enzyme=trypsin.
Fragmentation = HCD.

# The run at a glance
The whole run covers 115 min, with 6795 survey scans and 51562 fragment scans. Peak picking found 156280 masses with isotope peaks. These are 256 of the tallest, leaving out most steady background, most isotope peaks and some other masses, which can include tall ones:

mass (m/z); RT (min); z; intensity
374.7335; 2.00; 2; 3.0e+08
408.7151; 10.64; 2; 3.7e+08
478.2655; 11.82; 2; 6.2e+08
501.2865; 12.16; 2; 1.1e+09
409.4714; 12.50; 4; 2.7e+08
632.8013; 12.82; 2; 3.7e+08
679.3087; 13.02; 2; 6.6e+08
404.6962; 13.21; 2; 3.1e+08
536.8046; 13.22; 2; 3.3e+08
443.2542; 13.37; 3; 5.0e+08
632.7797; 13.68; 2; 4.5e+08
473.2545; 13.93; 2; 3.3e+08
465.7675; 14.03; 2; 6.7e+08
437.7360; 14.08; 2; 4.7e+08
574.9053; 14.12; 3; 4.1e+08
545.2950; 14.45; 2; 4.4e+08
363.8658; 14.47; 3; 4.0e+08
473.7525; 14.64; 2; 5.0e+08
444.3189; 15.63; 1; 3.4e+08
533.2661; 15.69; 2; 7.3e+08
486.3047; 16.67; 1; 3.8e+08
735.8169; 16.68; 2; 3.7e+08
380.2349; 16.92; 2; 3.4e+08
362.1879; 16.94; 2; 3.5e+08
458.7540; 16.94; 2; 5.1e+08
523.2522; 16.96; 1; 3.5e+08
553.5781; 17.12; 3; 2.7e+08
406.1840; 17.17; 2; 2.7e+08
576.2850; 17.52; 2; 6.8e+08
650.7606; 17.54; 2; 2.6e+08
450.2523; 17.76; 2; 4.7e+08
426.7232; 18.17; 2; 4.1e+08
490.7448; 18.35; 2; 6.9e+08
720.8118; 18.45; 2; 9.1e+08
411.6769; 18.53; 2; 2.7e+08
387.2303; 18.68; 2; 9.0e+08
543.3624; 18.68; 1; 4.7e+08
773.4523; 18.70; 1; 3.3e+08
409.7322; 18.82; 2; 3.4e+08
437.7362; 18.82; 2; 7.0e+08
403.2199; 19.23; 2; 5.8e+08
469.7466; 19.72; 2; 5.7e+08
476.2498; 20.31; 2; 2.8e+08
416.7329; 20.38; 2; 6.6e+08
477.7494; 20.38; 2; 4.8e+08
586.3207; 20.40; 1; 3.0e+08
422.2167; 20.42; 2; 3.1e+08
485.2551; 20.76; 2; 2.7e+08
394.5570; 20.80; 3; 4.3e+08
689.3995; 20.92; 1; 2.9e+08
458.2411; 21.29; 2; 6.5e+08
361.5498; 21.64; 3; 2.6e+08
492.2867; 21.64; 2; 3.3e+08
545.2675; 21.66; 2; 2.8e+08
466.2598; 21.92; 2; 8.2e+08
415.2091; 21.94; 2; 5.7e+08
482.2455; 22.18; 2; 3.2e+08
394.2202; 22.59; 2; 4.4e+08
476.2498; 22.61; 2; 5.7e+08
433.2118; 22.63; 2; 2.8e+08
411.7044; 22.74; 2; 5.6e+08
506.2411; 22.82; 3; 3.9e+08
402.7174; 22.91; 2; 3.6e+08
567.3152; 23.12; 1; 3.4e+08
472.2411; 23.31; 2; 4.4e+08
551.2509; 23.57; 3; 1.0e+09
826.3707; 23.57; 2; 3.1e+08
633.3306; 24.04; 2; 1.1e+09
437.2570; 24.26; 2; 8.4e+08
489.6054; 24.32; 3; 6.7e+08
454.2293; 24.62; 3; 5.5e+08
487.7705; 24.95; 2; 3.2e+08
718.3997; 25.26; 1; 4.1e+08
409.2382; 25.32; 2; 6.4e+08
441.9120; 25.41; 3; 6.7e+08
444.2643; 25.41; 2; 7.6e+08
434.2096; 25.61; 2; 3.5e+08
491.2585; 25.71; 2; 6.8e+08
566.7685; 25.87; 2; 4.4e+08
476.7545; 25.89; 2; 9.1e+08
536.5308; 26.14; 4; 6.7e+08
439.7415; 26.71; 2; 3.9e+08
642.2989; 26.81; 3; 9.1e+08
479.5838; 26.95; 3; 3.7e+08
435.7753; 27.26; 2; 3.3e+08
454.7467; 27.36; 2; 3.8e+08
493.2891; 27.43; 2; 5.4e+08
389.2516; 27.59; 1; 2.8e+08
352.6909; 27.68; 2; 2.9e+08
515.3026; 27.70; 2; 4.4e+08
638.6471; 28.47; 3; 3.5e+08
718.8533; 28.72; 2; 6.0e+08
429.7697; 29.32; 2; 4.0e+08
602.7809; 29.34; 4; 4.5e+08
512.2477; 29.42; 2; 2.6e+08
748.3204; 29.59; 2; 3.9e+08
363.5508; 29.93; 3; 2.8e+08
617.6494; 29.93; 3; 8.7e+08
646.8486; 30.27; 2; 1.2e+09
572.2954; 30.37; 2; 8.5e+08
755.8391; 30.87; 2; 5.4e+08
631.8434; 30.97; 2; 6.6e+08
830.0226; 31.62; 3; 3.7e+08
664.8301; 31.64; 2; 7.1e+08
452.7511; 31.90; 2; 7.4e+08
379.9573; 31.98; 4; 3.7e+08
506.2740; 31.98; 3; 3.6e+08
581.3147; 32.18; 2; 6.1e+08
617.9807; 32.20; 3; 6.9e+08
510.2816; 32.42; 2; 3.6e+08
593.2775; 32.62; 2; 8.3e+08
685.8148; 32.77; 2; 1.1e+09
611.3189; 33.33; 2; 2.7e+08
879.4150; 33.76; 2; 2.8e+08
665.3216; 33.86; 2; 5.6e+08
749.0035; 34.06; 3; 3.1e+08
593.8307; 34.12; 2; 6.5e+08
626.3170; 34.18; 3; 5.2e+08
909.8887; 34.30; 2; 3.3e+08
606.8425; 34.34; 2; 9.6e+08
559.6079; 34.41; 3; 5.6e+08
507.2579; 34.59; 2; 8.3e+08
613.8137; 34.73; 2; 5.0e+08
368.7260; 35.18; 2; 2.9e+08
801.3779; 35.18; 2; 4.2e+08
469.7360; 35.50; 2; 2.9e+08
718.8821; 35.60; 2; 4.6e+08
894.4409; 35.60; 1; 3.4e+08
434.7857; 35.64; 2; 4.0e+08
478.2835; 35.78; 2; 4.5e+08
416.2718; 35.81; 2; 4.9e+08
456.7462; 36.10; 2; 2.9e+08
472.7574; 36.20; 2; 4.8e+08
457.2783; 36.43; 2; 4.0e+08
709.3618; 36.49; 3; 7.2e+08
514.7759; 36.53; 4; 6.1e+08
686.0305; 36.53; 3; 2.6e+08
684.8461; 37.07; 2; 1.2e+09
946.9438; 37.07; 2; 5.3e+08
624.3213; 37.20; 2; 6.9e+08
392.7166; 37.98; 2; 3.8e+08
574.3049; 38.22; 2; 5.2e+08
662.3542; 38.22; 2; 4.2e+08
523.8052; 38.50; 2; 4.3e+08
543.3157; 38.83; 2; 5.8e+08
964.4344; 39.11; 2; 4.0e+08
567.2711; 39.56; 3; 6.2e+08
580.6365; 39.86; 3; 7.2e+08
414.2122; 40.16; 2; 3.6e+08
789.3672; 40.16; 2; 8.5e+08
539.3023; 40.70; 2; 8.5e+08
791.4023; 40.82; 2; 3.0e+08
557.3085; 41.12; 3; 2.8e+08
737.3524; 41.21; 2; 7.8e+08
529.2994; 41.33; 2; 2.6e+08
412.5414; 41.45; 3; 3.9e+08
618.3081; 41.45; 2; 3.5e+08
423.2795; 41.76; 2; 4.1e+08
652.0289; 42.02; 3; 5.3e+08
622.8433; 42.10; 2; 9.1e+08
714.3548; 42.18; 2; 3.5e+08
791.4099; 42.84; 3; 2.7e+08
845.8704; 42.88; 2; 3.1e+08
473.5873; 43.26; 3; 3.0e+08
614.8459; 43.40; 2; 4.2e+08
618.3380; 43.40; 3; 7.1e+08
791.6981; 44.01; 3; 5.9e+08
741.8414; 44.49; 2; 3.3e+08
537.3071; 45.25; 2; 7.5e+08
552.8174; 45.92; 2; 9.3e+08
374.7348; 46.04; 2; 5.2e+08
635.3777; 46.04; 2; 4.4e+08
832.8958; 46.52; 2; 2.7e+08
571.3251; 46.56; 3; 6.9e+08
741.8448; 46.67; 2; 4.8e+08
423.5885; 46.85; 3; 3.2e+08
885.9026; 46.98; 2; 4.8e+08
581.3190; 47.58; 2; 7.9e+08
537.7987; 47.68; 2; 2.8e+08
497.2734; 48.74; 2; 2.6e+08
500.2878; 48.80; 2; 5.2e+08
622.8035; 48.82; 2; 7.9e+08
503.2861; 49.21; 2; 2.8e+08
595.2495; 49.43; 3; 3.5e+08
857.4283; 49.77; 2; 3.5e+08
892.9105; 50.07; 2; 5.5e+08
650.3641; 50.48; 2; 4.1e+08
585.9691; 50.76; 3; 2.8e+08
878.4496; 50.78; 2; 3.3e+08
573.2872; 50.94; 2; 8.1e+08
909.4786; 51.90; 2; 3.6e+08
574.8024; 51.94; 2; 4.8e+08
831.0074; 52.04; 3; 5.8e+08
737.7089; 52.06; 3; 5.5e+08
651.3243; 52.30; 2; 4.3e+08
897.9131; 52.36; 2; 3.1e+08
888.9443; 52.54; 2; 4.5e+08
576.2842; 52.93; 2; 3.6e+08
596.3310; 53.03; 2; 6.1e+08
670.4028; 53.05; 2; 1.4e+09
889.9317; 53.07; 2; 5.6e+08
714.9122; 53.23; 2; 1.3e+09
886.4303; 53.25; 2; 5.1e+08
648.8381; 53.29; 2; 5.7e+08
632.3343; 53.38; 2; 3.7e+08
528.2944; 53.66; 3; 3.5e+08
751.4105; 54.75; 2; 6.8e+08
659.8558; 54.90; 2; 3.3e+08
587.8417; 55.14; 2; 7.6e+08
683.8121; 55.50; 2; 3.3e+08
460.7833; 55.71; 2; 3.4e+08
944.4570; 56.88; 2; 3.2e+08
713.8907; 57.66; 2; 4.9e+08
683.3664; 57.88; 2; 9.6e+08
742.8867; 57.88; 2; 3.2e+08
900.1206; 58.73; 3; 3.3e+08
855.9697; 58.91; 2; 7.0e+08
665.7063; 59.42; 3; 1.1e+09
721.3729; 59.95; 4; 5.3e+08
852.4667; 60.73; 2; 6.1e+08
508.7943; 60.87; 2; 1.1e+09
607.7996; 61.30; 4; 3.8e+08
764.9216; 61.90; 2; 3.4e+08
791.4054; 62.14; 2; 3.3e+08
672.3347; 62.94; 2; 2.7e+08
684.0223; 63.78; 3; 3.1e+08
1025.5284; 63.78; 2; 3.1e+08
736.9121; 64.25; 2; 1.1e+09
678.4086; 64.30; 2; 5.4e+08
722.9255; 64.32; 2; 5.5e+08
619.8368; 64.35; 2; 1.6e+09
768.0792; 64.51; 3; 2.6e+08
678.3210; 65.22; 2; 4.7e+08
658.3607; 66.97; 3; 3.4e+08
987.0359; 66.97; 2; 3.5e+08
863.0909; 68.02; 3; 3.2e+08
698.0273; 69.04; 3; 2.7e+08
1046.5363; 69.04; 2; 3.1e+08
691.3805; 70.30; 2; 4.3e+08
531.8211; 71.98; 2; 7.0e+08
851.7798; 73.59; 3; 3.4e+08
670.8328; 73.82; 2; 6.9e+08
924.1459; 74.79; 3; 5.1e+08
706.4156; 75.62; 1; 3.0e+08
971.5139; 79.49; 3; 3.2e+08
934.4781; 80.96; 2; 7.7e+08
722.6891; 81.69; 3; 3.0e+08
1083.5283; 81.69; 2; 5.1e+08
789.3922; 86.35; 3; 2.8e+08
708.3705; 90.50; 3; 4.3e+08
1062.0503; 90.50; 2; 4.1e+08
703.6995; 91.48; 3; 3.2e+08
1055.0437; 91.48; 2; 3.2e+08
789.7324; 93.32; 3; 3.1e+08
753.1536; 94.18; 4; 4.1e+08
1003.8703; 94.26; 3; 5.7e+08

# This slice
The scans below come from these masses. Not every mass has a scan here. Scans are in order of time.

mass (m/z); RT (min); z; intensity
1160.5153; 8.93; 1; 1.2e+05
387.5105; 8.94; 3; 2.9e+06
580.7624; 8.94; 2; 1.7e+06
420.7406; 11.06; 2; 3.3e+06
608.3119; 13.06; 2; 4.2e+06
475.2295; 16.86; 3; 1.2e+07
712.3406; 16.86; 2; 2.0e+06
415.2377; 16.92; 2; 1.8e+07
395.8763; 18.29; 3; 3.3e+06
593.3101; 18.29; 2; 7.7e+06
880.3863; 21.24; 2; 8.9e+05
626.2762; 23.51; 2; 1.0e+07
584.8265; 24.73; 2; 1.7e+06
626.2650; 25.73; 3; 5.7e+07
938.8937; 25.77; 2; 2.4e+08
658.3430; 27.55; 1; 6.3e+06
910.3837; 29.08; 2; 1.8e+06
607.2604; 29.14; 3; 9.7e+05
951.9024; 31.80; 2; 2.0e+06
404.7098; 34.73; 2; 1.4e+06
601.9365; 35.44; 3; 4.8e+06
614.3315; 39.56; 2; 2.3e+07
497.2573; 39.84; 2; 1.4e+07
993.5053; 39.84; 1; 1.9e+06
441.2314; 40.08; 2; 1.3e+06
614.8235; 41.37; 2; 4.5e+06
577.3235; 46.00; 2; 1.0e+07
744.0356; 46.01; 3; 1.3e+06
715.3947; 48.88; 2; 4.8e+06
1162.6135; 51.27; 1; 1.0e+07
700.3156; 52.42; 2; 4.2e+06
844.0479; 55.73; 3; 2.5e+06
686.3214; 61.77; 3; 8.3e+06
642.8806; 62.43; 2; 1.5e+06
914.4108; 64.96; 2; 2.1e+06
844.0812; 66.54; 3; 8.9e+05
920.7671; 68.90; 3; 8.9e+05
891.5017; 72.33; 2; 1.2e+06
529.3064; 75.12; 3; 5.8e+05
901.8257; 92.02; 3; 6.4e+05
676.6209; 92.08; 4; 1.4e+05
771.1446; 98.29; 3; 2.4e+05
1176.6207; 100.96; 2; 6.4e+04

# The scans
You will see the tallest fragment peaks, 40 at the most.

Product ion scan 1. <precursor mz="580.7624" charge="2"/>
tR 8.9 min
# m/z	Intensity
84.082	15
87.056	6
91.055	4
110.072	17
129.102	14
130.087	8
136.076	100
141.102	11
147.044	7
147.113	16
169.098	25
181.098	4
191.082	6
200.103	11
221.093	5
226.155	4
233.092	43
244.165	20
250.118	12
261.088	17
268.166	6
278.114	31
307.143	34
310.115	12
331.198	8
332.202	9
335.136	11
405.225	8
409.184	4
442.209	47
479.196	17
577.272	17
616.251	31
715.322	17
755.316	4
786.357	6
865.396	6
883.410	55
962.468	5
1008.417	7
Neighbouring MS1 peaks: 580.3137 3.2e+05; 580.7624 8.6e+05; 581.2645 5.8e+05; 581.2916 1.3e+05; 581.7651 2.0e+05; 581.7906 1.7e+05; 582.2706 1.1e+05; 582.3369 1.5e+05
ID: YNPAVHGDC[+57.0215]K
Chance of being right: 99%
Matched peaks: y1 +K = 147.11, y2 +C[+57.0215] = 307.14, y4 +GD = 479.20, y5 +H = 616.25, y6 +V = 715.32, y7 +A = 786.36, y8 +P = 883.41, y8++ = 442.21, b2 +YN = 278.11, y1-H2O = 129.10, y1-NH3 = 130.09, y8-H2O = 865.40, b2-NH3 = 261.09, a2 = 250.12, int PA-CO = 141.10, int PA = 169.10, int PAV = 268.17, int HGD = 310.12, int PAVH = 405.23, int VHGD = 409.18, int PAVHGD = 577.27, immonium K-NH3 = 84.08, immonium N = 87.06, immonium H = 110.07, immonium Y = 136.08

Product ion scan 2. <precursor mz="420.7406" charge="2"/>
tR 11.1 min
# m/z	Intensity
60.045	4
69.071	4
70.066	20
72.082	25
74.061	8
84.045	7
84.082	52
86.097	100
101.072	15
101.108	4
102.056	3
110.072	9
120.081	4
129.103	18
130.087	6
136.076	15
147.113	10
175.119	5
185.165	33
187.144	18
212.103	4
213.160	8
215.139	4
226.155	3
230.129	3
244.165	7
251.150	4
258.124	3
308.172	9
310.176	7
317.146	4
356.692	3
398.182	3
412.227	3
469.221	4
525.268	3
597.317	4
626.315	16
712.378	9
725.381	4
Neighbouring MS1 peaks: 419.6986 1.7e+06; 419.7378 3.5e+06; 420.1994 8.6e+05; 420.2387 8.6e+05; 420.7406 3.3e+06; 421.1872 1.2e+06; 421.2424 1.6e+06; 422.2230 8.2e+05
ID: KPNWAPK
Chance of being right: 98%
Matched peaks: y1 +K = 147.11, y2 +P = 244.17, y6 = 712.38, y6++ = 356.69, b2 +KP = 226.16, b5 +NWA = 597.32, y1-H2O = 129.10, y1-NH3 = 130.09, a1 = 101.11, parent-NH3++ = 412.23, immonium P = 70.07, immonium K-NH3 = 84.08

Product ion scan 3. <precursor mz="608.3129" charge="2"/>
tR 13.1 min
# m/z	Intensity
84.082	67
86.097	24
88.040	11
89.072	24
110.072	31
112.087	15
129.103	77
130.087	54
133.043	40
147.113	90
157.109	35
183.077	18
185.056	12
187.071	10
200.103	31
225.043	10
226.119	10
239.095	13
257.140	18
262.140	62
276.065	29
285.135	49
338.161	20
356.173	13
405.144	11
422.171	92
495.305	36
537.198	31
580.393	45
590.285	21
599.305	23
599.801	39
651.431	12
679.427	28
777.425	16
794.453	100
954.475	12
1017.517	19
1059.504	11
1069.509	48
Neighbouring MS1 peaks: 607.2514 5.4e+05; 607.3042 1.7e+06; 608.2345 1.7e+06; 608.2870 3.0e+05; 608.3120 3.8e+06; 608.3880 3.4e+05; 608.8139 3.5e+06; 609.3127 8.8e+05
ID: RPVAAIADC[+57.0215]DK
Chance of being right: 99%
Matched peaks: y1 +K = 147.11, y2 +D = 262.14, y3 +C[+57.0215] = 422.17, y4 +D = 537.20, b5 = 495.31, b7 +IA = 679.43, b8 +D = 794.45, b9 +C[+57.0215] = 954.48, b10 +D = 1069.51, y1-H2O = 129.10, y1-NH3 = 130.09, y3-NH3 = 405.14, b8-NH3 = 777.43, a7 = 651.43, parent-H2O++ = 599.31, parent-NH3++ = 599.80, int AD = 187.07, int DC[+57.0215] = 276.07, immonium K-NH3 = 84.08, immonium L/I = 86.10, immonium D = 88.04, immonium R-NH3 = 112.09, immonium C(cam) = 133.04

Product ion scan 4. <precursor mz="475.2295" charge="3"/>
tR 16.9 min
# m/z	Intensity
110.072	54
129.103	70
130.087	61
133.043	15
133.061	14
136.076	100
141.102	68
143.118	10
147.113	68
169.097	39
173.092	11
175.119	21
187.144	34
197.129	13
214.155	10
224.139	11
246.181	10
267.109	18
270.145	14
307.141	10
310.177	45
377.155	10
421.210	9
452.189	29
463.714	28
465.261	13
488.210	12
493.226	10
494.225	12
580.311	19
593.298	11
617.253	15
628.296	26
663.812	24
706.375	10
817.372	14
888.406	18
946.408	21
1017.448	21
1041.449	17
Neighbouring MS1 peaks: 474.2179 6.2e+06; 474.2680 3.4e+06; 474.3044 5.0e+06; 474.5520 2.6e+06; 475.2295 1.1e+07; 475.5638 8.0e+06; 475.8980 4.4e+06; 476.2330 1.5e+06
ID: PATIDDRTDEYK
Chance of being right: 99%
Matched peaks: y1 +K = 147.11, y2 +Y = 310.18, y7++ = 463.71, y8 +D = 1041.45, y10++ +TI = 628.30, y11++ +A = 663.81, b2 +PA = 169.10, b3 +T = 270.15, y1-H2O = 129.10, y1-NH3 = 130.09, y3-H2O = 421.21, a2 = 141.10, int AT = 173.09, int DDRT = 488.21, immonium Y = 136.08

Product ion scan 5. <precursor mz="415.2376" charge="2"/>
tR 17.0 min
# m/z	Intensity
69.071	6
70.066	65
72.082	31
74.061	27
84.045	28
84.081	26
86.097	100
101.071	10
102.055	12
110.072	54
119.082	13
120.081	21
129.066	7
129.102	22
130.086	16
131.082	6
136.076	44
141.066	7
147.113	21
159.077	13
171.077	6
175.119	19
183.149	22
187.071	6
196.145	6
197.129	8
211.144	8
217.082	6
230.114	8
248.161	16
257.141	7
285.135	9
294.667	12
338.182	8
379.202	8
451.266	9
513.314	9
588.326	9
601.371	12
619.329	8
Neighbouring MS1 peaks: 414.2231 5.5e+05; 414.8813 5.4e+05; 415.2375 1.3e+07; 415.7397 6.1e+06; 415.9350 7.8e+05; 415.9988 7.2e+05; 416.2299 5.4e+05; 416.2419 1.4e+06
ID: none found

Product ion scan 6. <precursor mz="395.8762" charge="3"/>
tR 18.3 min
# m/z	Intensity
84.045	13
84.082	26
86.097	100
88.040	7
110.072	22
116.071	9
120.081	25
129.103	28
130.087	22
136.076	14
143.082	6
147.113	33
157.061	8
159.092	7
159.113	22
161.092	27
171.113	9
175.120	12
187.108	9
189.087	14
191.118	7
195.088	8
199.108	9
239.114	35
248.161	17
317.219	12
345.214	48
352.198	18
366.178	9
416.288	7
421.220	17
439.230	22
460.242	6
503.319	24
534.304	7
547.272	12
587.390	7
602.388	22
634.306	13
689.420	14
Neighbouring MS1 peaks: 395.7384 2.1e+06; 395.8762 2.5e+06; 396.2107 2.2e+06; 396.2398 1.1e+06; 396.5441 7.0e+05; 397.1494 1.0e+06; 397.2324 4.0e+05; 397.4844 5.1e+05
ID: THLSLSSDPTK
Chance of being right: 99%
Matched peaks: y1 +K = 147.11, y2 +T = 248.16, y3 +P = 345.21, y4 +D = 460.24, y5 +S = 547.27, y6 +S = 634.31, b2 +TH = 239.11, b3 +L = 352.20, b4 +S = 439.23, y1-H2O = 129.10, y1-NH3 = 130.09, y2-NH3++ = 116.07, b4-H2O = 421.22, b5-H2O = 534.30, int PT-CO = 171.11, int PT = 199.11, immonium K-NH3 = 84.08, immonium L/I = 86.10, immonium D = 88.04, immonium H = 110.07

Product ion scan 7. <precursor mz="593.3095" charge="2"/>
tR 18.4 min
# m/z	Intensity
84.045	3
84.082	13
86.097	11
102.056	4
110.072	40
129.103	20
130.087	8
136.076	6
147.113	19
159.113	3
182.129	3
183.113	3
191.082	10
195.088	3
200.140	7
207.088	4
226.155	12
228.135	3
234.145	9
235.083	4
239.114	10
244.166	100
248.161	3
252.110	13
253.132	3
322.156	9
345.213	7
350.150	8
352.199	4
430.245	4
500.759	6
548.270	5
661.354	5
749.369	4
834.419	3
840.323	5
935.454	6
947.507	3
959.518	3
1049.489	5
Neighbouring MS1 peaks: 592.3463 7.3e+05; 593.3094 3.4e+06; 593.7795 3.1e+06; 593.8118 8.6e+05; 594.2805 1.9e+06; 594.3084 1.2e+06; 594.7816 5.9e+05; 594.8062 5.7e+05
Same neutral mass as scan 6, at another charge and at about the same time. Recurring here: that scan's b2, b3, y1, y2 and y3.
ID: THLSLSSDPTK
Chance of being right: 99%
Matched peaks: y1 +K = 147.11, y2 +T = 248.16, y3 +P = 345.21, y8 = 834.42, y9 +L = 947.51, b2 +TH = 239.11, b3 +L = 352.20, y1-H2O = 129.10, y1-NH3 = 130.09, immonium K-NH3 = 84.08, immonium L/I = 86.10, immonium H = 110.07

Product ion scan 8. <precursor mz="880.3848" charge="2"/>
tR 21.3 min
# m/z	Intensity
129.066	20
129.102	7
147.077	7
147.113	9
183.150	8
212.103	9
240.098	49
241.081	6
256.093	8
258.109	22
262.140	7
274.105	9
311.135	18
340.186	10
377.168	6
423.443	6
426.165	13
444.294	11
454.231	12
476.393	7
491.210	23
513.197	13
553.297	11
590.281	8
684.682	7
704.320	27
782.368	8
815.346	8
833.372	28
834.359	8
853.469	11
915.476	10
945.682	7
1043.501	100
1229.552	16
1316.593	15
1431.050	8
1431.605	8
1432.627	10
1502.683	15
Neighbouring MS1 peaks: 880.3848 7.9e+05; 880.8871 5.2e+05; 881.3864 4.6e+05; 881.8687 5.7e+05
ID: EQADSGEPIENVNDDK
Chance of being right: 99%
Matched peaks: y1 +K = 147.11, y2 +D = 262.14, y3 +D = 377.17, y4 +N = 491.21, y5 +V = 590.28, y6 +N = 704.32, y7 +E = 833.37, y9 +PI = 1043.50, y11 +GE = 1229.55, y12 +S = 1316.59, y13 +D = 1431.61, y14 +A = 1502.68, b2 +EQ = 258.11, y1-H2O = 129.10, y7-H2O = 815.35, b2-H2O = 240.10, b2-NH3 = 241.08, b3-H2O = 311.14, b4-H2O = 426.17, b5-H2O = 513.20, int ADS-H2O = 256.09, int ADS = 274.11, int EPI = 340.19, int PIEN = 454.23, int PIENV = 553.30

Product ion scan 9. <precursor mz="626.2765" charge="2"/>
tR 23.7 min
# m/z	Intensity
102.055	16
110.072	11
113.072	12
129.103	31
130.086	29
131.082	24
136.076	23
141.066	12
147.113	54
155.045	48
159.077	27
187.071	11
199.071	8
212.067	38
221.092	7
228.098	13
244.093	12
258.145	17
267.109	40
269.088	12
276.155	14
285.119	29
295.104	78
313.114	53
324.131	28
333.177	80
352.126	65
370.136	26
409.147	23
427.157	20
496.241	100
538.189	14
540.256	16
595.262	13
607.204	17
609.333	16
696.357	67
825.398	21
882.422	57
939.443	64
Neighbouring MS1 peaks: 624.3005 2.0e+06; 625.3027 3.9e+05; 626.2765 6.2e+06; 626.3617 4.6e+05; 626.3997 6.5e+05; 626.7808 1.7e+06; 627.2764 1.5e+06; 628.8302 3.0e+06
ID: GN[-17.0265]GTGGESIYGEK
Chance of being right: 75%
Not ruled out: something unlisted [25%]
Matched peaks: y1 +K = 147.11, y2 +E = 276.16, y3 +G = 333.18, y4 +Y = 496.24, y6 +SI = 696.36, y7 +E = 825.40, y8 +G = 882.42, y9 +G = 939.44, b2 +GN[-17.0265] = 155.05, b3 +G = 212.07, b4 +T = 313.11, b5 +G = 370.14, b6 +G = 427.16, y1-H2O = 129.10, y1-NH3 = 130.09, y2-H2O = 258.15, y11-H2O++ = 540.26, b4-H2O = 295.10, b5-H2O = 352.13, b6-H2O = 409.15, b7-H2O = 538.19, a4 = 285.12, int GT-CO = 131.08, int GT-H2O = 141.07, int GT = 159.08, int GE = 187.07, int YG = 221.09, int GGE = 244.09, immonium E = 102.06, immonium Y = 136.08

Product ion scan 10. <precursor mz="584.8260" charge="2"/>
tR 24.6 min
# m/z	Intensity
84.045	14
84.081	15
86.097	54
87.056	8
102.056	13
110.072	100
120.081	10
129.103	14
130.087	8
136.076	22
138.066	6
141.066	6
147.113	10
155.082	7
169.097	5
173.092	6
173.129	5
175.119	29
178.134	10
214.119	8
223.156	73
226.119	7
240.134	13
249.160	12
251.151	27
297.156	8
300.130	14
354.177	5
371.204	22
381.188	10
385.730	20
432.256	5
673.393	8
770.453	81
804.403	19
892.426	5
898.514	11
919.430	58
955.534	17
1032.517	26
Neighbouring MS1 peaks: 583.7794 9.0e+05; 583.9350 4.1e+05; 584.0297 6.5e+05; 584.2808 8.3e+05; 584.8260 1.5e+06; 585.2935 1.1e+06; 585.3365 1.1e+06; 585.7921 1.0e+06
ID: GGVGGAPGAIGTVR
Chance of being right: 90%
Matched peaks: y1 +R = 175.12, y4 +GTV = 432.26, y8 = 770.45, y8++ = 385.73, y10 +GA = 898.51, y11 +G = 955.53, b3 +GGV = 214.12, b6-H2O = 381.19, a2 = 87.06, int GAP = 226.12, int APGA = 297.16, immonium L/I = 86.10

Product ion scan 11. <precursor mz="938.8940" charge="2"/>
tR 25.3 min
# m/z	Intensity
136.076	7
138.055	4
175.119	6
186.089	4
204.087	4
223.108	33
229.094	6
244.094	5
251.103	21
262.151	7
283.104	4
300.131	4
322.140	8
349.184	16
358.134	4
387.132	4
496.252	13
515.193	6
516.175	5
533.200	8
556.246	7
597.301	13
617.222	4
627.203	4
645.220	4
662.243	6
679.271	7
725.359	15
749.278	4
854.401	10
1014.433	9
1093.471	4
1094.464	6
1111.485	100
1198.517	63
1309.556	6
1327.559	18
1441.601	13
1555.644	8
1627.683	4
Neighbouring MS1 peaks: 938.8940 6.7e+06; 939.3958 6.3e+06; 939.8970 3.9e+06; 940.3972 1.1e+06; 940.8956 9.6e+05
ID: SYANNESPC[+57.0215]EQTFSSR
Chance of being right: 99%
Matched peaks: y1 +R = 175.12, y2 +S = 262.15, y3 +S = 349.18, y4 +F = 496.25, y5 +T = 597.30, y6 +Q = 725.36, y7 +E = 854.40, y8 +C[+57.0215] = 1014.43, y9 +P = 1111.49, y9++ = 556.25, y10 +S = 1198.52, y11 +E = 1327.56, y12 +N = 1441.60, y13 +N = 1555.64, b2 +SY = 251.10, b3 +A = 322.14, b6 +NNE = 679.27, y9-H2O = 1093.47, y9-NH3 = 1094.46, y11-H2O = 1309.56, b5-NH3 = 533.20, b6-NH3 = 662.24, b7-NH3 = 749.28, a2 = 223.11, int AN = 186.09, int NN = 229.09, int NE = 244.09, int ANN = 300.13, int NNE = 358.13, int PC[+57.0215]E = 387.13, int PC[+57.0215]EQ = 515.19, immonium Y = 136.08

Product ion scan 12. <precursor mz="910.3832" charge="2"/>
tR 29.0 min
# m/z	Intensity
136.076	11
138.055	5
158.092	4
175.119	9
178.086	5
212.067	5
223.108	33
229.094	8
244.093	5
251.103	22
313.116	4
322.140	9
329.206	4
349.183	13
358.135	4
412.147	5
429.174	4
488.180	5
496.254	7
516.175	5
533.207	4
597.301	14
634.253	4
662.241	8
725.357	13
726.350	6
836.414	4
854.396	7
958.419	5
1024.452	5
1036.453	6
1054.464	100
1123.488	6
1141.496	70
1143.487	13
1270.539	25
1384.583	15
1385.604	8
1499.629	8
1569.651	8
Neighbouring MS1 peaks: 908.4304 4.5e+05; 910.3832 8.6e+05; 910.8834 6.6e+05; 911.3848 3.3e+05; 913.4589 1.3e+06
Relative to scan 11, this peptide measures about 57.02 Da lighter. Shared peaks include scan 11's b2, b3, y1, y3, y4, y5, y6 and y7. Shifted by that mass: that scan's y9 to 1054.46, y10 to 1141.50, y11 to 1270.54, y12 to 1384.58.
ID: SYANNESPCEQTFSSR
Chance of being right: 99%
Matched peaks: y1 +R = 175.12, y3 +SS = 349.18, y4 +F = 496.25, y5 +T = 597.30, y6 +Q = 725.36, y7 +E = 854.40, y9 +PC = 1054.46, y10 +S = 1141.50, y11 +E = 1270.54, y12 +N = 1384.58, y14 +AN = 1569.65, b2 +SY = 251.10, b3 +A = 322.14, y1-NH3 = 158.09, y9-H2O = 1036.45, y10-H2O = 1123.49, b6-NH3 = 662.24, a2 = 223.11, int NN = 229.09, int NE = 244.09, int NNE = 358.14, int ANNE = 429.17, immonium Y = 136.08

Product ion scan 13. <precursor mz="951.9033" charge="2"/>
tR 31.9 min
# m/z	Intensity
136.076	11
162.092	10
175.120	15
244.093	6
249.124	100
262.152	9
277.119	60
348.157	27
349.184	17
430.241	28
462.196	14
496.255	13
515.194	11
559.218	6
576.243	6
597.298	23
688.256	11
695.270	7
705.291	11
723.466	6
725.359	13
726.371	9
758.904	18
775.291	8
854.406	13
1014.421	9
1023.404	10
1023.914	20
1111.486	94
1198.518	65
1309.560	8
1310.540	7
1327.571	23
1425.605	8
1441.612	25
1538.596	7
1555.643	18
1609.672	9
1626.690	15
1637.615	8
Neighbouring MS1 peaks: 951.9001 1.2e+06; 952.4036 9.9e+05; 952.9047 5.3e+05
Relative to scan 11, this peptide measures about 26.02 Da heavier. The peaks in common include scan 11's y6, y7, y8, y9, y10, y11, y12 and y13. Moved by the same mass: that scan's b2 to 277.12, b3 to 348.16, b6 to 705.29.
ID: [+26.0157]-SYANNESPC[+57.0215]EQTFSSR
Chance of being right: 50%
Not ruled out: something unlisted [50%]
Matched peaks: y1 +R = 175.12, y2 +S = 262.15, y3 +S = 349.18, y4 +F = 496.26, y5 +T = 597.30, y6 +Q = 725.36, y7 +E = 854.41, y8 +C[+57.0215] = 1014.42, y9 +P = 1111.49, y10 +S = 1198.52, y11 +E = 1327.57, y12 +N = 1441.61, y13 +N = 1555.64, y14 +A = 1626.69, b2 +[+26.0157]-SY = 277.12, b3 +A = 348.16, b4 +N = 462.20, b5 +N = 576.24, b6 +E = 705.29, y11-H2O = 1309.56, y11-NH3 = 1310.54, y13-NH3 = 1538.60, y14-NH3 = 1609.67, b5-NH3 = 559.22, b6-NH3 = 688.26, b7-NH3 = 775.29, a2 = 249.12, int NE = 244.09, int PC[+57.0215]EQ = 515.19, immonium Y = 136.08

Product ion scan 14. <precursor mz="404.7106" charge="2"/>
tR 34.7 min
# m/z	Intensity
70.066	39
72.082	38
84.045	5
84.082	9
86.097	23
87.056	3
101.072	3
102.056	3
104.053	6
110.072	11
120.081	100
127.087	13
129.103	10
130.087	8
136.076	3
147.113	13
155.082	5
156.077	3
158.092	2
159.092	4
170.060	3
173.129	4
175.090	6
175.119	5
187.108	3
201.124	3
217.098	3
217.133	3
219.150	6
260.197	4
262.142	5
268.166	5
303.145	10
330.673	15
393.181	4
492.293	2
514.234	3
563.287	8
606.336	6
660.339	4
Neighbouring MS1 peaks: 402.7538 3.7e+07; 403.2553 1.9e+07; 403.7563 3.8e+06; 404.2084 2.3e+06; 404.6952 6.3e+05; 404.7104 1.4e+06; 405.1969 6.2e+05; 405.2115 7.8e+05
ID: FPGLMDK with an M+1 precursor
Chance of being right: 85%
Not ruled out: something unlisted [15%]
Matched peaks: y1 +K = 147.11, y2 +D = 262.14, y3 +M = 393.18, y5 +GL = 563.29, y6 +P = 660.34, y6++ = 330.67, y1-H2O = 129.10, y1-NH3 = 130.09, a2 = 217.13, int PG-CO = 127.09, int PG = 155.08, int PGL = 268.17, int PGLMD = 514.23, immonium P = 70.07, immonium K-NH3 = 84.08, immonium L/I = 86.10, immonium M = 104.05, immonium F = 120.08

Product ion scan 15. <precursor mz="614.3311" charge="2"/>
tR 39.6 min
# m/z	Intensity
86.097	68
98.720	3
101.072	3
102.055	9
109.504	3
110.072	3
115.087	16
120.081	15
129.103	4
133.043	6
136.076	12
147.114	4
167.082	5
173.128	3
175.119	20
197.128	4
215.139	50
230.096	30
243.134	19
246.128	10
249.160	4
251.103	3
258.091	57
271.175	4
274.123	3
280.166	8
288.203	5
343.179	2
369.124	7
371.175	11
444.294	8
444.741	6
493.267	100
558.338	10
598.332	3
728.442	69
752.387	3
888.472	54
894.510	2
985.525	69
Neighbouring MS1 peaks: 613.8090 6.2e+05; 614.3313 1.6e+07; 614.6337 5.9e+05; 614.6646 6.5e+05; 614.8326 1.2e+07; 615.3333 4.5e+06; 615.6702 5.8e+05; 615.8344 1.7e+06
ID: LEPC[+57.0215]LGNGVLR
Chance of being right: 99%
Matched peaks: y1 +R = 175.12, y2 +L = 288.20, y4 +GV = 444.29, y5 +N = 558.34, y7 +LG = 728.44, y8 +C[+57.0215] = 888.47, y8++ = 444.74, y9 +P = 985.53, y9++ = 493.27, b2 +LE = 243.13, y2-NH3 = 271.18, y6-NH3 = 598.33, a2 = 215.14, int PC[+57.0215]-CO = 230.10, int C[+57.0215]L-CO = 246.13, int PC[+57.0215] = 258.09, int C[+57.0215]L = 274.12, int PC[+57.0215]L = 371.18, immonium L/I = 86.10, immonium E = 102.06, immonium C(cam) = 133.04

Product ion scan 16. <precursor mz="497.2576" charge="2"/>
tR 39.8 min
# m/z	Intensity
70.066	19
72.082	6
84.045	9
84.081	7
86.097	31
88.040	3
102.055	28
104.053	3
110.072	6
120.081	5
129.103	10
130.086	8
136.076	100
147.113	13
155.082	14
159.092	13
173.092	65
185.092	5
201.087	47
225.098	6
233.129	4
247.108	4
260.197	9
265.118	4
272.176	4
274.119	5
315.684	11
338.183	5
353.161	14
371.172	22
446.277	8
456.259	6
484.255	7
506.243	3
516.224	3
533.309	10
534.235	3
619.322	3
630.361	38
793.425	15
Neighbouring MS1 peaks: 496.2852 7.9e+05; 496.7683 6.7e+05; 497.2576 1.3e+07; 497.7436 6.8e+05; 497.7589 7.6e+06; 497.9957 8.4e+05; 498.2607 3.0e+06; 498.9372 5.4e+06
ID: AEYPSWIK
Chance of being right: 99%
Matched peaks: y1 +K = 147.11, y2 +I = 260.20, y3 +W = 446.28, y4 +S = 533.31, y5 +P = 630.36, y5++ = 315.68, y6 +Y = 793.43, b2 +AE = 201.09, y1-H2O = 129.10, y1-NH3 = 130.09, a2 = 173.09, int PS = 185.09, int SW = 274.12, int PSW-H2O = 353.16, int PSW = 371.17, int PSWI = 484.26, int YPSW = 534.24, immonium P = 70.07, immonium E-H2O = 84.05, immonium K-NH3 = 84.08, immonium L/I = 86.10, immonium E = 102.06, immonium Y = 136.08, immonium W = 159.09

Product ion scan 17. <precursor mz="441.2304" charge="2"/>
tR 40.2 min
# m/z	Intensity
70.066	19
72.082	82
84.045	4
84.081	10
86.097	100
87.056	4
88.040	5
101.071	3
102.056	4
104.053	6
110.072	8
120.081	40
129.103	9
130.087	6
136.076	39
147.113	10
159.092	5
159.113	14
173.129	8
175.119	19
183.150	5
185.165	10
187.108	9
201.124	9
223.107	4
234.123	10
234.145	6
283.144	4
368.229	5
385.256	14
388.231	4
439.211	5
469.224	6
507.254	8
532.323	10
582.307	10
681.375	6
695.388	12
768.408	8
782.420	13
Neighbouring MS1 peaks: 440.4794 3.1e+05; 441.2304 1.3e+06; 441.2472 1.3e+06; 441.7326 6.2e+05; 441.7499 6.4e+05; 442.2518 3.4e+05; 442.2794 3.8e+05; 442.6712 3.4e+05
ID: NFISWSK
Chance of being right: 95%
Matched peaks: y1 +K = 147.11, y2 +S = 234.15, y4 +SW = 507.25, y1-H2O = 129.10, y1-NH3 = 130.09, a1 = 87.06, a2 = 234.12, immonium K-NH3 = 84.08, immonium L/I = 86.10, immonium F = 120.08, immonium W = 159.09
Further peaks fit a co-eluting peptide: VSYFPIR/2 at m/z 441.25, with y1 = 175.12, b2 = 187.11, y3 = 385.26, y4 = 532.32, y5 = 695.39, y6 = 782.42

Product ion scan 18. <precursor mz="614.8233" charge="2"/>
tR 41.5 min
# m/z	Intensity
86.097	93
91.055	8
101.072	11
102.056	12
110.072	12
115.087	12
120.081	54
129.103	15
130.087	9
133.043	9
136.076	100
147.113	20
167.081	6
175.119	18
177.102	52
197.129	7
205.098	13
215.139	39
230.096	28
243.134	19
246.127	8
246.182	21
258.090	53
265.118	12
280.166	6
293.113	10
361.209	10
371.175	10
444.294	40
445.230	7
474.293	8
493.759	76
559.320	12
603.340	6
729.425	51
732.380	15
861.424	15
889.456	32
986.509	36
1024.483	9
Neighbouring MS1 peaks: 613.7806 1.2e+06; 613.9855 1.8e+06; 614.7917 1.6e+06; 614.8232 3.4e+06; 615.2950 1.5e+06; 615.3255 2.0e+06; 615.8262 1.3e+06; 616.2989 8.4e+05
Relative to scan 15, the neutral mass is about 0.98 Da heavier. The peaks in common include scan 15's b2, y1 and y4. Moved by the same mass, divided by the ion's charge: scan 15's y5 to 559.32, y7 to 729.43, y8 to 889.46, y8++ to 445.23, y9 to 986.51.
ID: LEPC[+57.0215]LGN[+0.9840]GVLR
Chance of being right: 99%
Matched peaks: y1 +R = 175.12, y4 +GVL = 444.29, y5 +N[+0.9840] = 559.32, y5++ = 280.17, y7 +LG = 729.43, y8 +C[+57.0215] = 889.46, y8++ = 445.23, y9 +P = 986.51, y9++ = 493.76, b2 +LE = 243.13, a2 = 215.14, int PC[+57.0215]-CO = 230.10, int PC[+57.0215] = 258.09, int PC[+57.0215]L = 371.18, immonium L/I = 86.10, immonium E = 102.06, immonium C(cam) = 133.04

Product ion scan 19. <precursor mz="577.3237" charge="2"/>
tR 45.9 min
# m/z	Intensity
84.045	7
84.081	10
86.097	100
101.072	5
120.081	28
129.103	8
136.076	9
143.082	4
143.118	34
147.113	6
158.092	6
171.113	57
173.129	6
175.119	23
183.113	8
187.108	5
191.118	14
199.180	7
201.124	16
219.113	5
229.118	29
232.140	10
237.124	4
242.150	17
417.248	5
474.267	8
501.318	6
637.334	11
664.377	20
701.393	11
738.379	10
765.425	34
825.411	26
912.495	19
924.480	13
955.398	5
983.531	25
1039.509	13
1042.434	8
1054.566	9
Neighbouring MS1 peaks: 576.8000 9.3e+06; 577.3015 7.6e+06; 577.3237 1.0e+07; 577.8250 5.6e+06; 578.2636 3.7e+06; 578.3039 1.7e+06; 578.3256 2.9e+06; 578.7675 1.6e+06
ID: VAAFTYNVLR
Chance of being right: 99%
Matched peaks: y1 +R = 175.12, y4 +NVL = 501.32, y5 +Y = 664.38, y6 +T = 765.43, y7 +F = 912.50, y8 +A = 983.53, y9 +A = 1054.57, b2 +VA = 171.11, b3 +A = 242.15, y1-NH3 = 158.09, a2 = 143.12, int AA = 143.08, int AF-CO = 191.12, int AF = 219.11, immonium L/I = 86.10, immonium F = 120.08, immonium Y = 136.08

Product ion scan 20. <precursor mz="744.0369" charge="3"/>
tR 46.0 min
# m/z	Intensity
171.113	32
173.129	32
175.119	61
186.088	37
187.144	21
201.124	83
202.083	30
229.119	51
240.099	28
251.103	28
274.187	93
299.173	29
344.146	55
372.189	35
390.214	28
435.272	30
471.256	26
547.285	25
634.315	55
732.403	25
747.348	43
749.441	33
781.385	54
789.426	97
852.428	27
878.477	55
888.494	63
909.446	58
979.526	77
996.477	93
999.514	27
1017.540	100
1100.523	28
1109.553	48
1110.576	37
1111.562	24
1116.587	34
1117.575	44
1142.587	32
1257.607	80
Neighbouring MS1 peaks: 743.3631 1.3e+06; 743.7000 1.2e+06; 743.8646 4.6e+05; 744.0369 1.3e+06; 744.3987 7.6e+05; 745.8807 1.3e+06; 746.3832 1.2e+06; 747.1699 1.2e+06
ID: TSSTSATQQQVLSGAFSSADVR with an M+2 precursor
Chance of being right: 90%
Matched peaks: y1 +R = 175.12, y2 +V = 274.19, y5 +SAD = 547.29, y6 +S = 634.32, y7 +F = 781.39, y8 +A = 852.43, y9 +G = 909.45, y10 +S = 996.48, y11 +L = 1109.55, y3-NH3 = 372.19

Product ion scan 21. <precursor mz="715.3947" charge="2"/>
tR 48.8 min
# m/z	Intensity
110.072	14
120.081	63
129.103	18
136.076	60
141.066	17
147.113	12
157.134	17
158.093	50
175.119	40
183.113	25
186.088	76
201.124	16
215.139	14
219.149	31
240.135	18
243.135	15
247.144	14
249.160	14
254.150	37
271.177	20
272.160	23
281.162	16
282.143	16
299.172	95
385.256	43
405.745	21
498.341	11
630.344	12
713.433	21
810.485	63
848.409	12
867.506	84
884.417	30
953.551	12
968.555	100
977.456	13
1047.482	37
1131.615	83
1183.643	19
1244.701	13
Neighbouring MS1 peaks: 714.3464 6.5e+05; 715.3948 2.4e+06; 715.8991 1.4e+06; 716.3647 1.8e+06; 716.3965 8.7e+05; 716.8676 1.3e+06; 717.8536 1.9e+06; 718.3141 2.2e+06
ID: NALYTGPPGLSLAR
Chance of being right: 99%
Matched peaks: y1 +R = 175.12, y7 = 713.43, y8 +P = 810.49, y8++ = 405.75, y9 +G = 867.51, y10 +T = 968.56, y11 +Y = 1131.62, y12 +L = 1244.70, b2 +NA = 186.09, b3 +L = 299.17, b3-H2O = 281.16, b3-NH3 = 282.14, a2 = 158.09, a3 = 271.18, int LS-H2O = 183.11, int LS = 201.12, int SLA-H2O = 254.15, int SLA = 272.16, immonium Y = 136.08

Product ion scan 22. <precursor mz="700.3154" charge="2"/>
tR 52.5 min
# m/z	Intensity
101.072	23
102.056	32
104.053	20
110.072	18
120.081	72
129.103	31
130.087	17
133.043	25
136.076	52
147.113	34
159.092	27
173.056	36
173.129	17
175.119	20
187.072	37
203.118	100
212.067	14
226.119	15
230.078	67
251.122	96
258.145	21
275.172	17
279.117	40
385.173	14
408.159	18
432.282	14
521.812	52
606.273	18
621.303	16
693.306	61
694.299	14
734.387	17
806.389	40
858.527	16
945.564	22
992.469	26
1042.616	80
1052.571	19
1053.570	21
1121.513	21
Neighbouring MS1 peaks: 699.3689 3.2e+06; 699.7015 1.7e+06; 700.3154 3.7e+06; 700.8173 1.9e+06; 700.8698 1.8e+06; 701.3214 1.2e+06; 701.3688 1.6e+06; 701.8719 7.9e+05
ID: FMEWLSSDEQK
Chance of being right: 99%
Matched peaks: y1 +K = 147.11, y2 +Q = 275.17, y5 +SDE = 606.27, y6 +S = 693.31, y7 +L = 806.39, y8 +W = 992.47, y9 +E = 1121.51, b2 +FM = 279.12, b3 +E = 408.16, y1-H2O = 129.10, y1-NH3 = 130.09, y2-NH3 = 258.15, a2 = 251.12, immonium Q = 101.07, immonium E = 102.06, immonium M = 104.05, immonium F = 120.08, immonium W = 159.09
Further peaks fit a co-eluting peptide: DGGEPSAELLTAIK/2 at m/z 700.87, with b2 = 173.06, b3 = 230.08, y4 = 432.28, y8 = 858.53, y9 = 945.56, y10 = 1042.62

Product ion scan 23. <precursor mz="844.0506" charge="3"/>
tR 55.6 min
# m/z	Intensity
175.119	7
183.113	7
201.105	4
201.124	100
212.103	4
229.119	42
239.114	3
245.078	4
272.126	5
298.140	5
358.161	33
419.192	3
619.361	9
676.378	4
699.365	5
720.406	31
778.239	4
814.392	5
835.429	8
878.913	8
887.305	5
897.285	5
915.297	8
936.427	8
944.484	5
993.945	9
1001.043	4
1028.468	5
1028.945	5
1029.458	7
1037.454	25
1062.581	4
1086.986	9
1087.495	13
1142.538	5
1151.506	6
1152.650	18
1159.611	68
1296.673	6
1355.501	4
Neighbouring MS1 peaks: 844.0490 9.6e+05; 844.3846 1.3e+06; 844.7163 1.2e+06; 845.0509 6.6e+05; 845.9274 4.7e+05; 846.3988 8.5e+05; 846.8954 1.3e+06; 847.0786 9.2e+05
ID: DIEVSDDEDDTHPNIDTPSLFR
Chance of being right: 99%
Matched peaks: y1 +R = 175.12, y5 = 619.36, y6 +T = 720.41, y7 +D = 835.43, y10 +PNI = 1159.61, y11 +H = 1296.67, y12++ +T = 699.37, y14++ +DD = 814.39, y15++ +E = 878.91, y16++ +D = 936.43, y17++ +D = 993.95, y18++ +S = 1037.45, y19++ +V = 1086.99, y20++ +E = 1151.51, b2 +DI = 229.12, b3 +E = 358.16, y18-NH3++ = 1028.95, a2 = 201.12, int PN = 212.10, int TH = 239.11, int DE = 245.08, y19++ isotope = 1087.50

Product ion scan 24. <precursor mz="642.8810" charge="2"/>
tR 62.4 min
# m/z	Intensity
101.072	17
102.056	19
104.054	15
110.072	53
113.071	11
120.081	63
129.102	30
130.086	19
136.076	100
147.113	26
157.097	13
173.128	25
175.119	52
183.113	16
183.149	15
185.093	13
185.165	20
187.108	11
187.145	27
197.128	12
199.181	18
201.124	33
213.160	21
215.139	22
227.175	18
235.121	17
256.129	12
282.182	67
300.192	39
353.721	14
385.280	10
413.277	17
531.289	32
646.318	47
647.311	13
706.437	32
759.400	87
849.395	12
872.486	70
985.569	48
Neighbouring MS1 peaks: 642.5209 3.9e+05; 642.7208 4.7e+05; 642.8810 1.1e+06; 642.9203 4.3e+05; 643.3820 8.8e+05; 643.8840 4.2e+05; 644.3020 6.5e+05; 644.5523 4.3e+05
ID: LSVLLIDNLER
Chance of being right: 99%
Matched peaks: y1 +R = 175.12, y4 +NLE = 531.29, y5 +D = 646.32, y6 +I = 759.40, y7 +L = 872.49, y8 +L = 985.57, b2 +LS = 201.12, b3 +V = 300.19, b4 +L = 413.28, b2-H2O = 183.11, b3-H2O = 282.18, a2 = 173.13, a4 = 385.28, int VL-CO = 185.17, int SV = 187.11, int LL-CO = 199.18, int VL = 213.16, int LL = 227.18, immonium E = 102.06

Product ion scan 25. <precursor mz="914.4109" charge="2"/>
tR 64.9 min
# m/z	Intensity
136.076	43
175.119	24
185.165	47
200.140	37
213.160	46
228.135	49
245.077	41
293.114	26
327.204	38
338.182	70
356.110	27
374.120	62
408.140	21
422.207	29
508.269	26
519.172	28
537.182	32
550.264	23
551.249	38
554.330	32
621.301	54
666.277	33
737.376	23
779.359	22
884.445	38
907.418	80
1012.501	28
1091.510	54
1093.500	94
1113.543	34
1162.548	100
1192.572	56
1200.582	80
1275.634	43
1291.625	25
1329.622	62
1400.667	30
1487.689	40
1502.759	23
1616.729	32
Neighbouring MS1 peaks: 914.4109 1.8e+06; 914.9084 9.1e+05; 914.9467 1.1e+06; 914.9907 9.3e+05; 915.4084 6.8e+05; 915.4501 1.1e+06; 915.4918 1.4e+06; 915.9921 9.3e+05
ID: EDEYVVWGAIDEGMSK
Chance of being right: 99%
Matched peaks: y4 = 422.21, y5 +E = 551.25, y6 +D = 666.28, y7 +I = 779.36, y9 +GA = 907.42, y10 +W = 1093.50, y11 +V = 1192.57, y12 +V = 1291.63, b2 +ED = 245.08, b3 +E = 374.12, b4 +Y = 537.18, b10 = 1162.55, b3-H2O = 356.11, b4-H2O = 519.17, int EY = 293.11, int DEY = 408.14, immonium Y = 136.08
Further peaks fit a co-eluting peptide: NLVNLIAGGQIDAPDYR/2 at m/z 914.98, with y1 = 175.12, b2 = 228.14, b3 = 327.20, y2 = 338.18, y4 = 550.26, b5 = 554.33, y5 = 621.30, y10 = 1091.51, y12 = 1275.63, y14 = 1502.76

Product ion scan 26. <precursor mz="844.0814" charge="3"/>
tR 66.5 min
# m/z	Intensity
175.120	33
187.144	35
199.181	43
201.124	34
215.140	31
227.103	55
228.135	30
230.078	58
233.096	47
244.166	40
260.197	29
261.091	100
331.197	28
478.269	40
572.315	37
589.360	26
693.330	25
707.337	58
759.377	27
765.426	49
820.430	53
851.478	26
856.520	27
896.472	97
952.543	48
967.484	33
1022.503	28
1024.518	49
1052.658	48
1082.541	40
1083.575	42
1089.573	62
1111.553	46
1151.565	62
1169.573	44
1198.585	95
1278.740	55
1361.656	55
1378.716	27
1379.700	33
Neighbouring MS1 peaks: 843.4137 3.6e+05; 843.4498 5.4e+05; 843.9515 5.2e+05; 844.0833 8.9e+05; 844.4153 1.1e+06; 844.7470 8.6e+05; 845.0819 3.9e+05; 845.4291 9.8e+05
ID: TVDRPPVMWSYSSGFINDSMIK
Chance of being right: 99%
Matched peaks: y2 +IK = 260.20, y4 +SM = 478.27, y6 +ND = 707.34, y7 +I = 820.43, y8 +F = 967.48, y9 +G = 1024.52, y10 +S = 1111.55, y11 +S = 1198.59, y12 +Y = 1361.66, b2 +TV = 201.12, b7 = 765.43, b8 +M = 896.47, b9 +W = 1082.54, b10 +S = 1169.57, b10-H2O = 1151.57, int IN = 228.14, int ND = 230.08

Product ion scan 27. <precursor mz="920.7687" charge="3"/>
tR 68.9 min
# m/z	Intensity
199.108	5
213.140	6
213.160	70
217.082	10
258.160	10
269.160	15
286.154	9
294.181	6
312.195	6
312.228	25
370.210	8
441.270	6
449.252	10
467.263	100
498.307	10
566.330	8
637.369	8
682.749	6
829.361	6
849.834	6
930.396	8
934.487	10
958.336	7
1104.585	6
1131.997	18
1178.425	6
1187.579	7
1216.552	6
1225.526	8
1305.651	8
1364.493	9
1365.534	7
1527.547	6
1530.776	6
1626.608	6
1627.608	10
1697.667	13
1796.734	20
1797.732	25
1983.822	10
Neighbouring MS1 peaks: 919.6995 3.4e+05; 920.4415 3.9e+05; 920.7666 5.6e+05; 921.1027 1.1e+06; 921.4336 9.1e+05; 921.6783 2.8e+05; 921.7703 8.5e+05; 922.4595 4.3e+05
ID: VIVWPTDEMC[+57.0215]SHGYADYVAVPTLH
Chance of being right: 90%
Matched peaks: y2 +LH = 269.16, y3 +T = 370.21, y4 +P = 467.26, y5 +V = 566.33, y6 +A = 637.37, y12 = 1305.65, y20++ = 1132.00, b2 +VI = 213.16, b3 +V = 312.23, b4 +W = 498.31, y4-H2O = 449.25, b14-H2O++ = 829.36, int PT = 199.11, int TD = 217.08, int VW-CO = 258.16, int VW = 286.15, int PTL-H2O = 294.18, int PTL = 312.20

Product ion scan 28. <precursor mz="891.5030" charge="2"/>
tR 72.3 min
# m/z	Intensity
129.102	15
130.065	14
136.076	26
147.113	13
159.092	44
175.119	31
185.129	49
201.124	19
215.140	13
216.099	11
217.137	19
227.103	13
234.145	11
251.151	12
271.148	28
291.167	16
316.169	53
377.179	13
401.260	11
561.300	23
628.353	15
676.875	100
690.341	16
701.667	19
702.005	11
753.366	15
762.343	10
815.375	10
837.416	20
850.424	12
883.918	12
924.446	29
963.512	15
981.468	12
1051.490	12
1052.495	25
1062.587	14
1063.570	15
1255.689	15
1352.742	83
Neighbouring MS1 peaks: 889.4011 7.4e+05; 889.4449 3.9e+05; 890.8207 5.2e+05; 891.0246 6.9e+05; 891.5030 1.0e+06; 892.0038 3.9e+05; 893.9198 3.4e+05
ID: LAMIPPELGNLELVGSK with an M+1 precursor
Chance of being right: 90%
Matched peaks: y1 +K = 147.11, y2 +S = 234.15, y3 +G = 291.17, y12 = 1255.69, y12++ = 628.35, y13 +P = 1352.74, y13++ = 676.88, b2 +LA = 185.13, b3 +M = 316.17, y1-H2O = 129.10

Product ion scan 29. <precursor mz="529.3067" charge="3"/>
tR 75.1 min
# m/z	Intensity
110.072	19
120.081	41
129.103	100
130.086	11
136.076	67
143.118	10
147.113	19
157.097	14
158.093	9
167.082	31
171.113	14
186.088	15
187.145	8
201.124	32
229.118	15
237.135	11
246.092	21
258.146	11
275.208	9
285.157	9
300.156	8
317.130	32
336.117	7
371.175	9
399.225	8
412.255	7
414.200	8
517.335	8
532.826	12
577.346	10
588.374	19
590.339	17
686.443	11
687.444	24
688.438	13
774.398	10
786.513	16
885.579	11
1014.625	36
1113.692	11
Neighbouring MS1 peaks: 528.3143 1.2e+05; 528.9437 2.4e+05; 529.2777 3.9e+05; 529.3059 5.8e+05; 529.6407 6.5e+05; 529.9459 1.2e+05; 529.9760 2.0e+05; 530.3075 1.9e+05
ID: GVMNAVEVVVAELKK
Chance of being right: 99%
Matched peaks: y1 +K = 147.11, y2 +K = 275.21, y4 +EL = 517.34, y5 +A = 588.37, y6 +V = 687.44, y7 +V = 786.51, y8 +V = 885.58, y9 +E = 1014.63, y10 +V = 1113.69, b2 +GV = 157.10, y1-NH3 = 130.09, a2 = 129.10, int NAV = 285.16, int AVE = 300.16, int MNA = 317.13, int AVEV = 399.23, int NAVE = 414.20

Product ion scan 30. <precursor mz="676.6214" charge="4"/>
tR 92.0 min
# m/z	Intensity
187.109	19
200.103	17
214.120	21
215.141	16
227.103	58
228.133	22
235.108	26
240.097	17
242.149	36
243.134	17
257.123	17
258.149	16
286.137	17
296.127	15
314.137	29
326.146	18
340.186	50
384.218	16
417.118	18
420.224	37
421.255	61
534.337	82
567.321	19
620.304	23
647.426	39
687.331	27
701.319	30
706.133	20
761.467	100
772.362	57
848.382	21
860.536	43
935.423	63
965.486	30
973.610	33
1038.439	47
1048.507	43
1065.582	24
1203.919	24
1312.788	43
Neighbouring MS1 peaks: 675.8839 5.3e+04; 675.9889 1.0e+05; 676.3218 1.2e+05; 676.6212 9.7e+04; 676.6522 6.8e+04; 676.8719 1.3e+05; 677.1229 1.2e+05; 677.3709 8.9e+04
ID: LTHFSADYLQQSPELLVNLLFVR
Chance of being right: 99%
Matched peaks: y3 +FVR = 421.26, y4 +L = 534.34, y5 +L = 647.43, y6 +N = 761.47, y7 +V = 860.54, y8 +L = 973.61, y11 +PEL = 1312.79, b2 +LT = 215.14, b7 = 772.36, b8 +Y = 935.42, b9 +L = 1048.51, b12-H2O++ = 687.33, int VN = 214.12, int PE = 227.10, int NL = 228.13, int FS = 235.11, int LQ = 242.15, int EL = 243.13, int QQ = 257.12, int SPE = 314.14, int PEL = 340.19

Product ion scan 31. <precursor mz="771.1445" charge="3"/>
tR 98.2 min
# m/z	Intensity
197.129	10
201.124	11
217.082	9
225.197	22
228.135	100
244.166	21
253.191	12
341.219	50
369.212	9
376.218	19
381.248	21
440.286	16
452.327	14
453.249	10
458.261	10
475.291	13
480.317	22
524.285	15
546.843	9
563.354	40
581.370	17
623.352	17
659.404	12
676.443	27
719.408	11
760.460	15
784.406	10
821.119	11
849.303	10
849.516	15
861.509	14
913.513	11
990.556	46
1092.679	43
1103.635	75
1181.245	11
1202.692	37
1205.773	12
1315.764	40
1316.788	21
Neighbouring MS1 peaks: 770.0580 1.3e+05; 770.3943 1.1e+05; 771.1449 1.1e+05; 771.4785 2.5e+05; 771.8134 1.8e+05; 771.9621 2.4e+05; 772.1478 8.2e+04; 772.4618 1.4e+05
ID: [+26.0157]-LLAGVTIAQGGVLPNIQAVLLPK
Chance of being right: 35%
Not ruled out: something unlisted [65%]
Matched peaks: y2 +PK = 244.17, y10 = 1092.68, y10++ = 546.84, y11 +L = 1205.77, b2 +[+26.0157]-LL = 253.19, b4 +AG = 381.25, b5 +V = 480.32, b6 +T = 581.37, b14 = 1316.79, y4-H2O = 452.33, b6-H2O = 563.35, b7-H2O = 676.44, b11-NH3 = 990.56, b13-NH3 = 1202.69, a2 = 225.20, int AGV = 228.14, int LAGV = 341.22, int PNIQ = 453.25, int PNIQA = 524.29, int PNIQAV = 623.35

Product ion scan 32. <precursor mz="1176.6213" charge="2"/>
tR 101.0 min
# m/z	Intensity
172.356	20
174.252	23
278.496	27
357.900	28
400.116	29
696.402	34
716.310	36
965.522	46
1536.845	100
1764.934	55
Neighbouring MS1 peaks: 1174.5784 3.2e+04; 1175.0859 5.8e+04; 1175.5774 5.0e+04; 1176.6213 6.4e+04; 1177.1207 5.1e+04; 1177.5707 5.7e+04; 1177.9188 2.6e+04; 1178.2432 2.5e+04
ID: GESVDVDLPFTLLSFDQLLSR with an M+1 precursor
Chance of being right: 60%
Not ruled out: something unlisted [40%]
Matched peaks: y8 = 965.52, y13 = 1536.85, y15 +DL = 1764.93

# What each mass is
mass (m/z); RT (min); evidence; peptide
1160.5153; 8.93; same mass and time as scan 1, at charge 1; YNPAVHGDC[+57.0215]K
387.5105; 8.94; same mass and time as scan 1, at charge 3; YNPAVHGDC[+57.0215]K
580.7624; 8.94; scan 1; YNPAVHGDC[+57.0215]K
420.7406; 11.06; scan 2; KPNWAPK
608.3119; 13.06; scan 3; RPVAAIADC[+57.0215]DK
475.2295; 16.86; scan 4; PATIDDRTDEYK
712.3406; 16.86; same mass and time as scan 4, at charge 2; PATIDDRTDEYK
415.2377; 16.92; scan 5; unknown
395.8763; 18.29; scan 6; THLSLSSDPTK
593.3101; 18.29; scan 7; THLSLSSDPTK
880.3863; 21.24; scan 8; EQADSGEPIENVNDDK
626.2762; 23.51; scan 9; GN[-17.0265]GTGGESIYGEK (uncertain)
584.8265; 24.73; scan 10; GGVGGAPGAIGTVR
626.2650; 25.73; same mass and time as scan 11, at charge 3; SYANNESPC[+57.0215]EQTFSSR
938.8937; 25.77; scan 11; SYANNESPC[+57.0215]EQTFSSR
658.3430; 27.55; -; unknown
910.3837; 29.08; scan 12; SYANNESPCEQTFSSR
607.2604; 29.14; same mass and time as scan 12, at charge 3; SYANNESPCEQTFSSR
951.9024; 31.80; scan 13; [+26.0157]-SYANNESPC[+57.0215]EQTFSSR (uncertain)
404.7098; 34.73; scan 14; FPGLMDK with an M+1 precursor
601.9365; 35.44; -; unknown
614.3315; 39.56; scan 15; LEPC[+57.0215]LGNGVLR
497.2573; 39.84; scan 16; AEYPSWIK
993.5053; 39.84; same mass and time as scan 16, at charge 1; AEYPSWIK
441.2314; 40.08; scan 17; NFISWSK
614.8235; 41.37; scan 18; LEPC[+57.0215]LGN[+0.9840]GVLR
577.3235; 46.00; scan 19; VAAFTYNVLR
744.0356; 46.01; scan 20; TSSTSATQQQVLSGAFSSADVR with an M+2 precursor
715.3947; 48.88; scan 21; NALYTGPPGLSLAR
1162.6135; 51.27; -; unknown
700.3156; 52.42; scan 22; FMEWLSSDEQK
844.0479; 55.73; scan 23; DIEVSDDEDDTHPNIDTPSLFR
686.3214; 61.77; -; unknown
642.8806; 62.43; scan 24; LSVLLIDNLER
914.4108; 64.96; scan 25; EDEYVVWGAIDEGMSK
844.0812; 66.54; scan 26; TVDRPPVMWSYSSGFINDSMIK
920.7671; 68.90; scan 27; VIVWPTDEMC[+57.0215]SHGYADYVAVPTLH
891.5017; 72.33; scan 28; LAMIPPELGNLELVGSK with an M+1 precursor
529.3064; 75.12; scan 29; GVMNAVEVVVAELKK
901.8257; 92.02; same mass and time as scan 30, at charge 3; LTHFSADYLQQSPELLVNLLFVR
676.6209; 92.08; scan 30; LTHFSADYLQQSPELLVNLLFVR
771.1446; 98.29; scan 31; [+26.0157]-LLAGVTIAQGGVLPNIQAVLLPK (only a guess)
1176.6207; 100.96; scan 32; GESVDVDLPFTLLSFDQLLSR with an M+1 precursor (uncertain)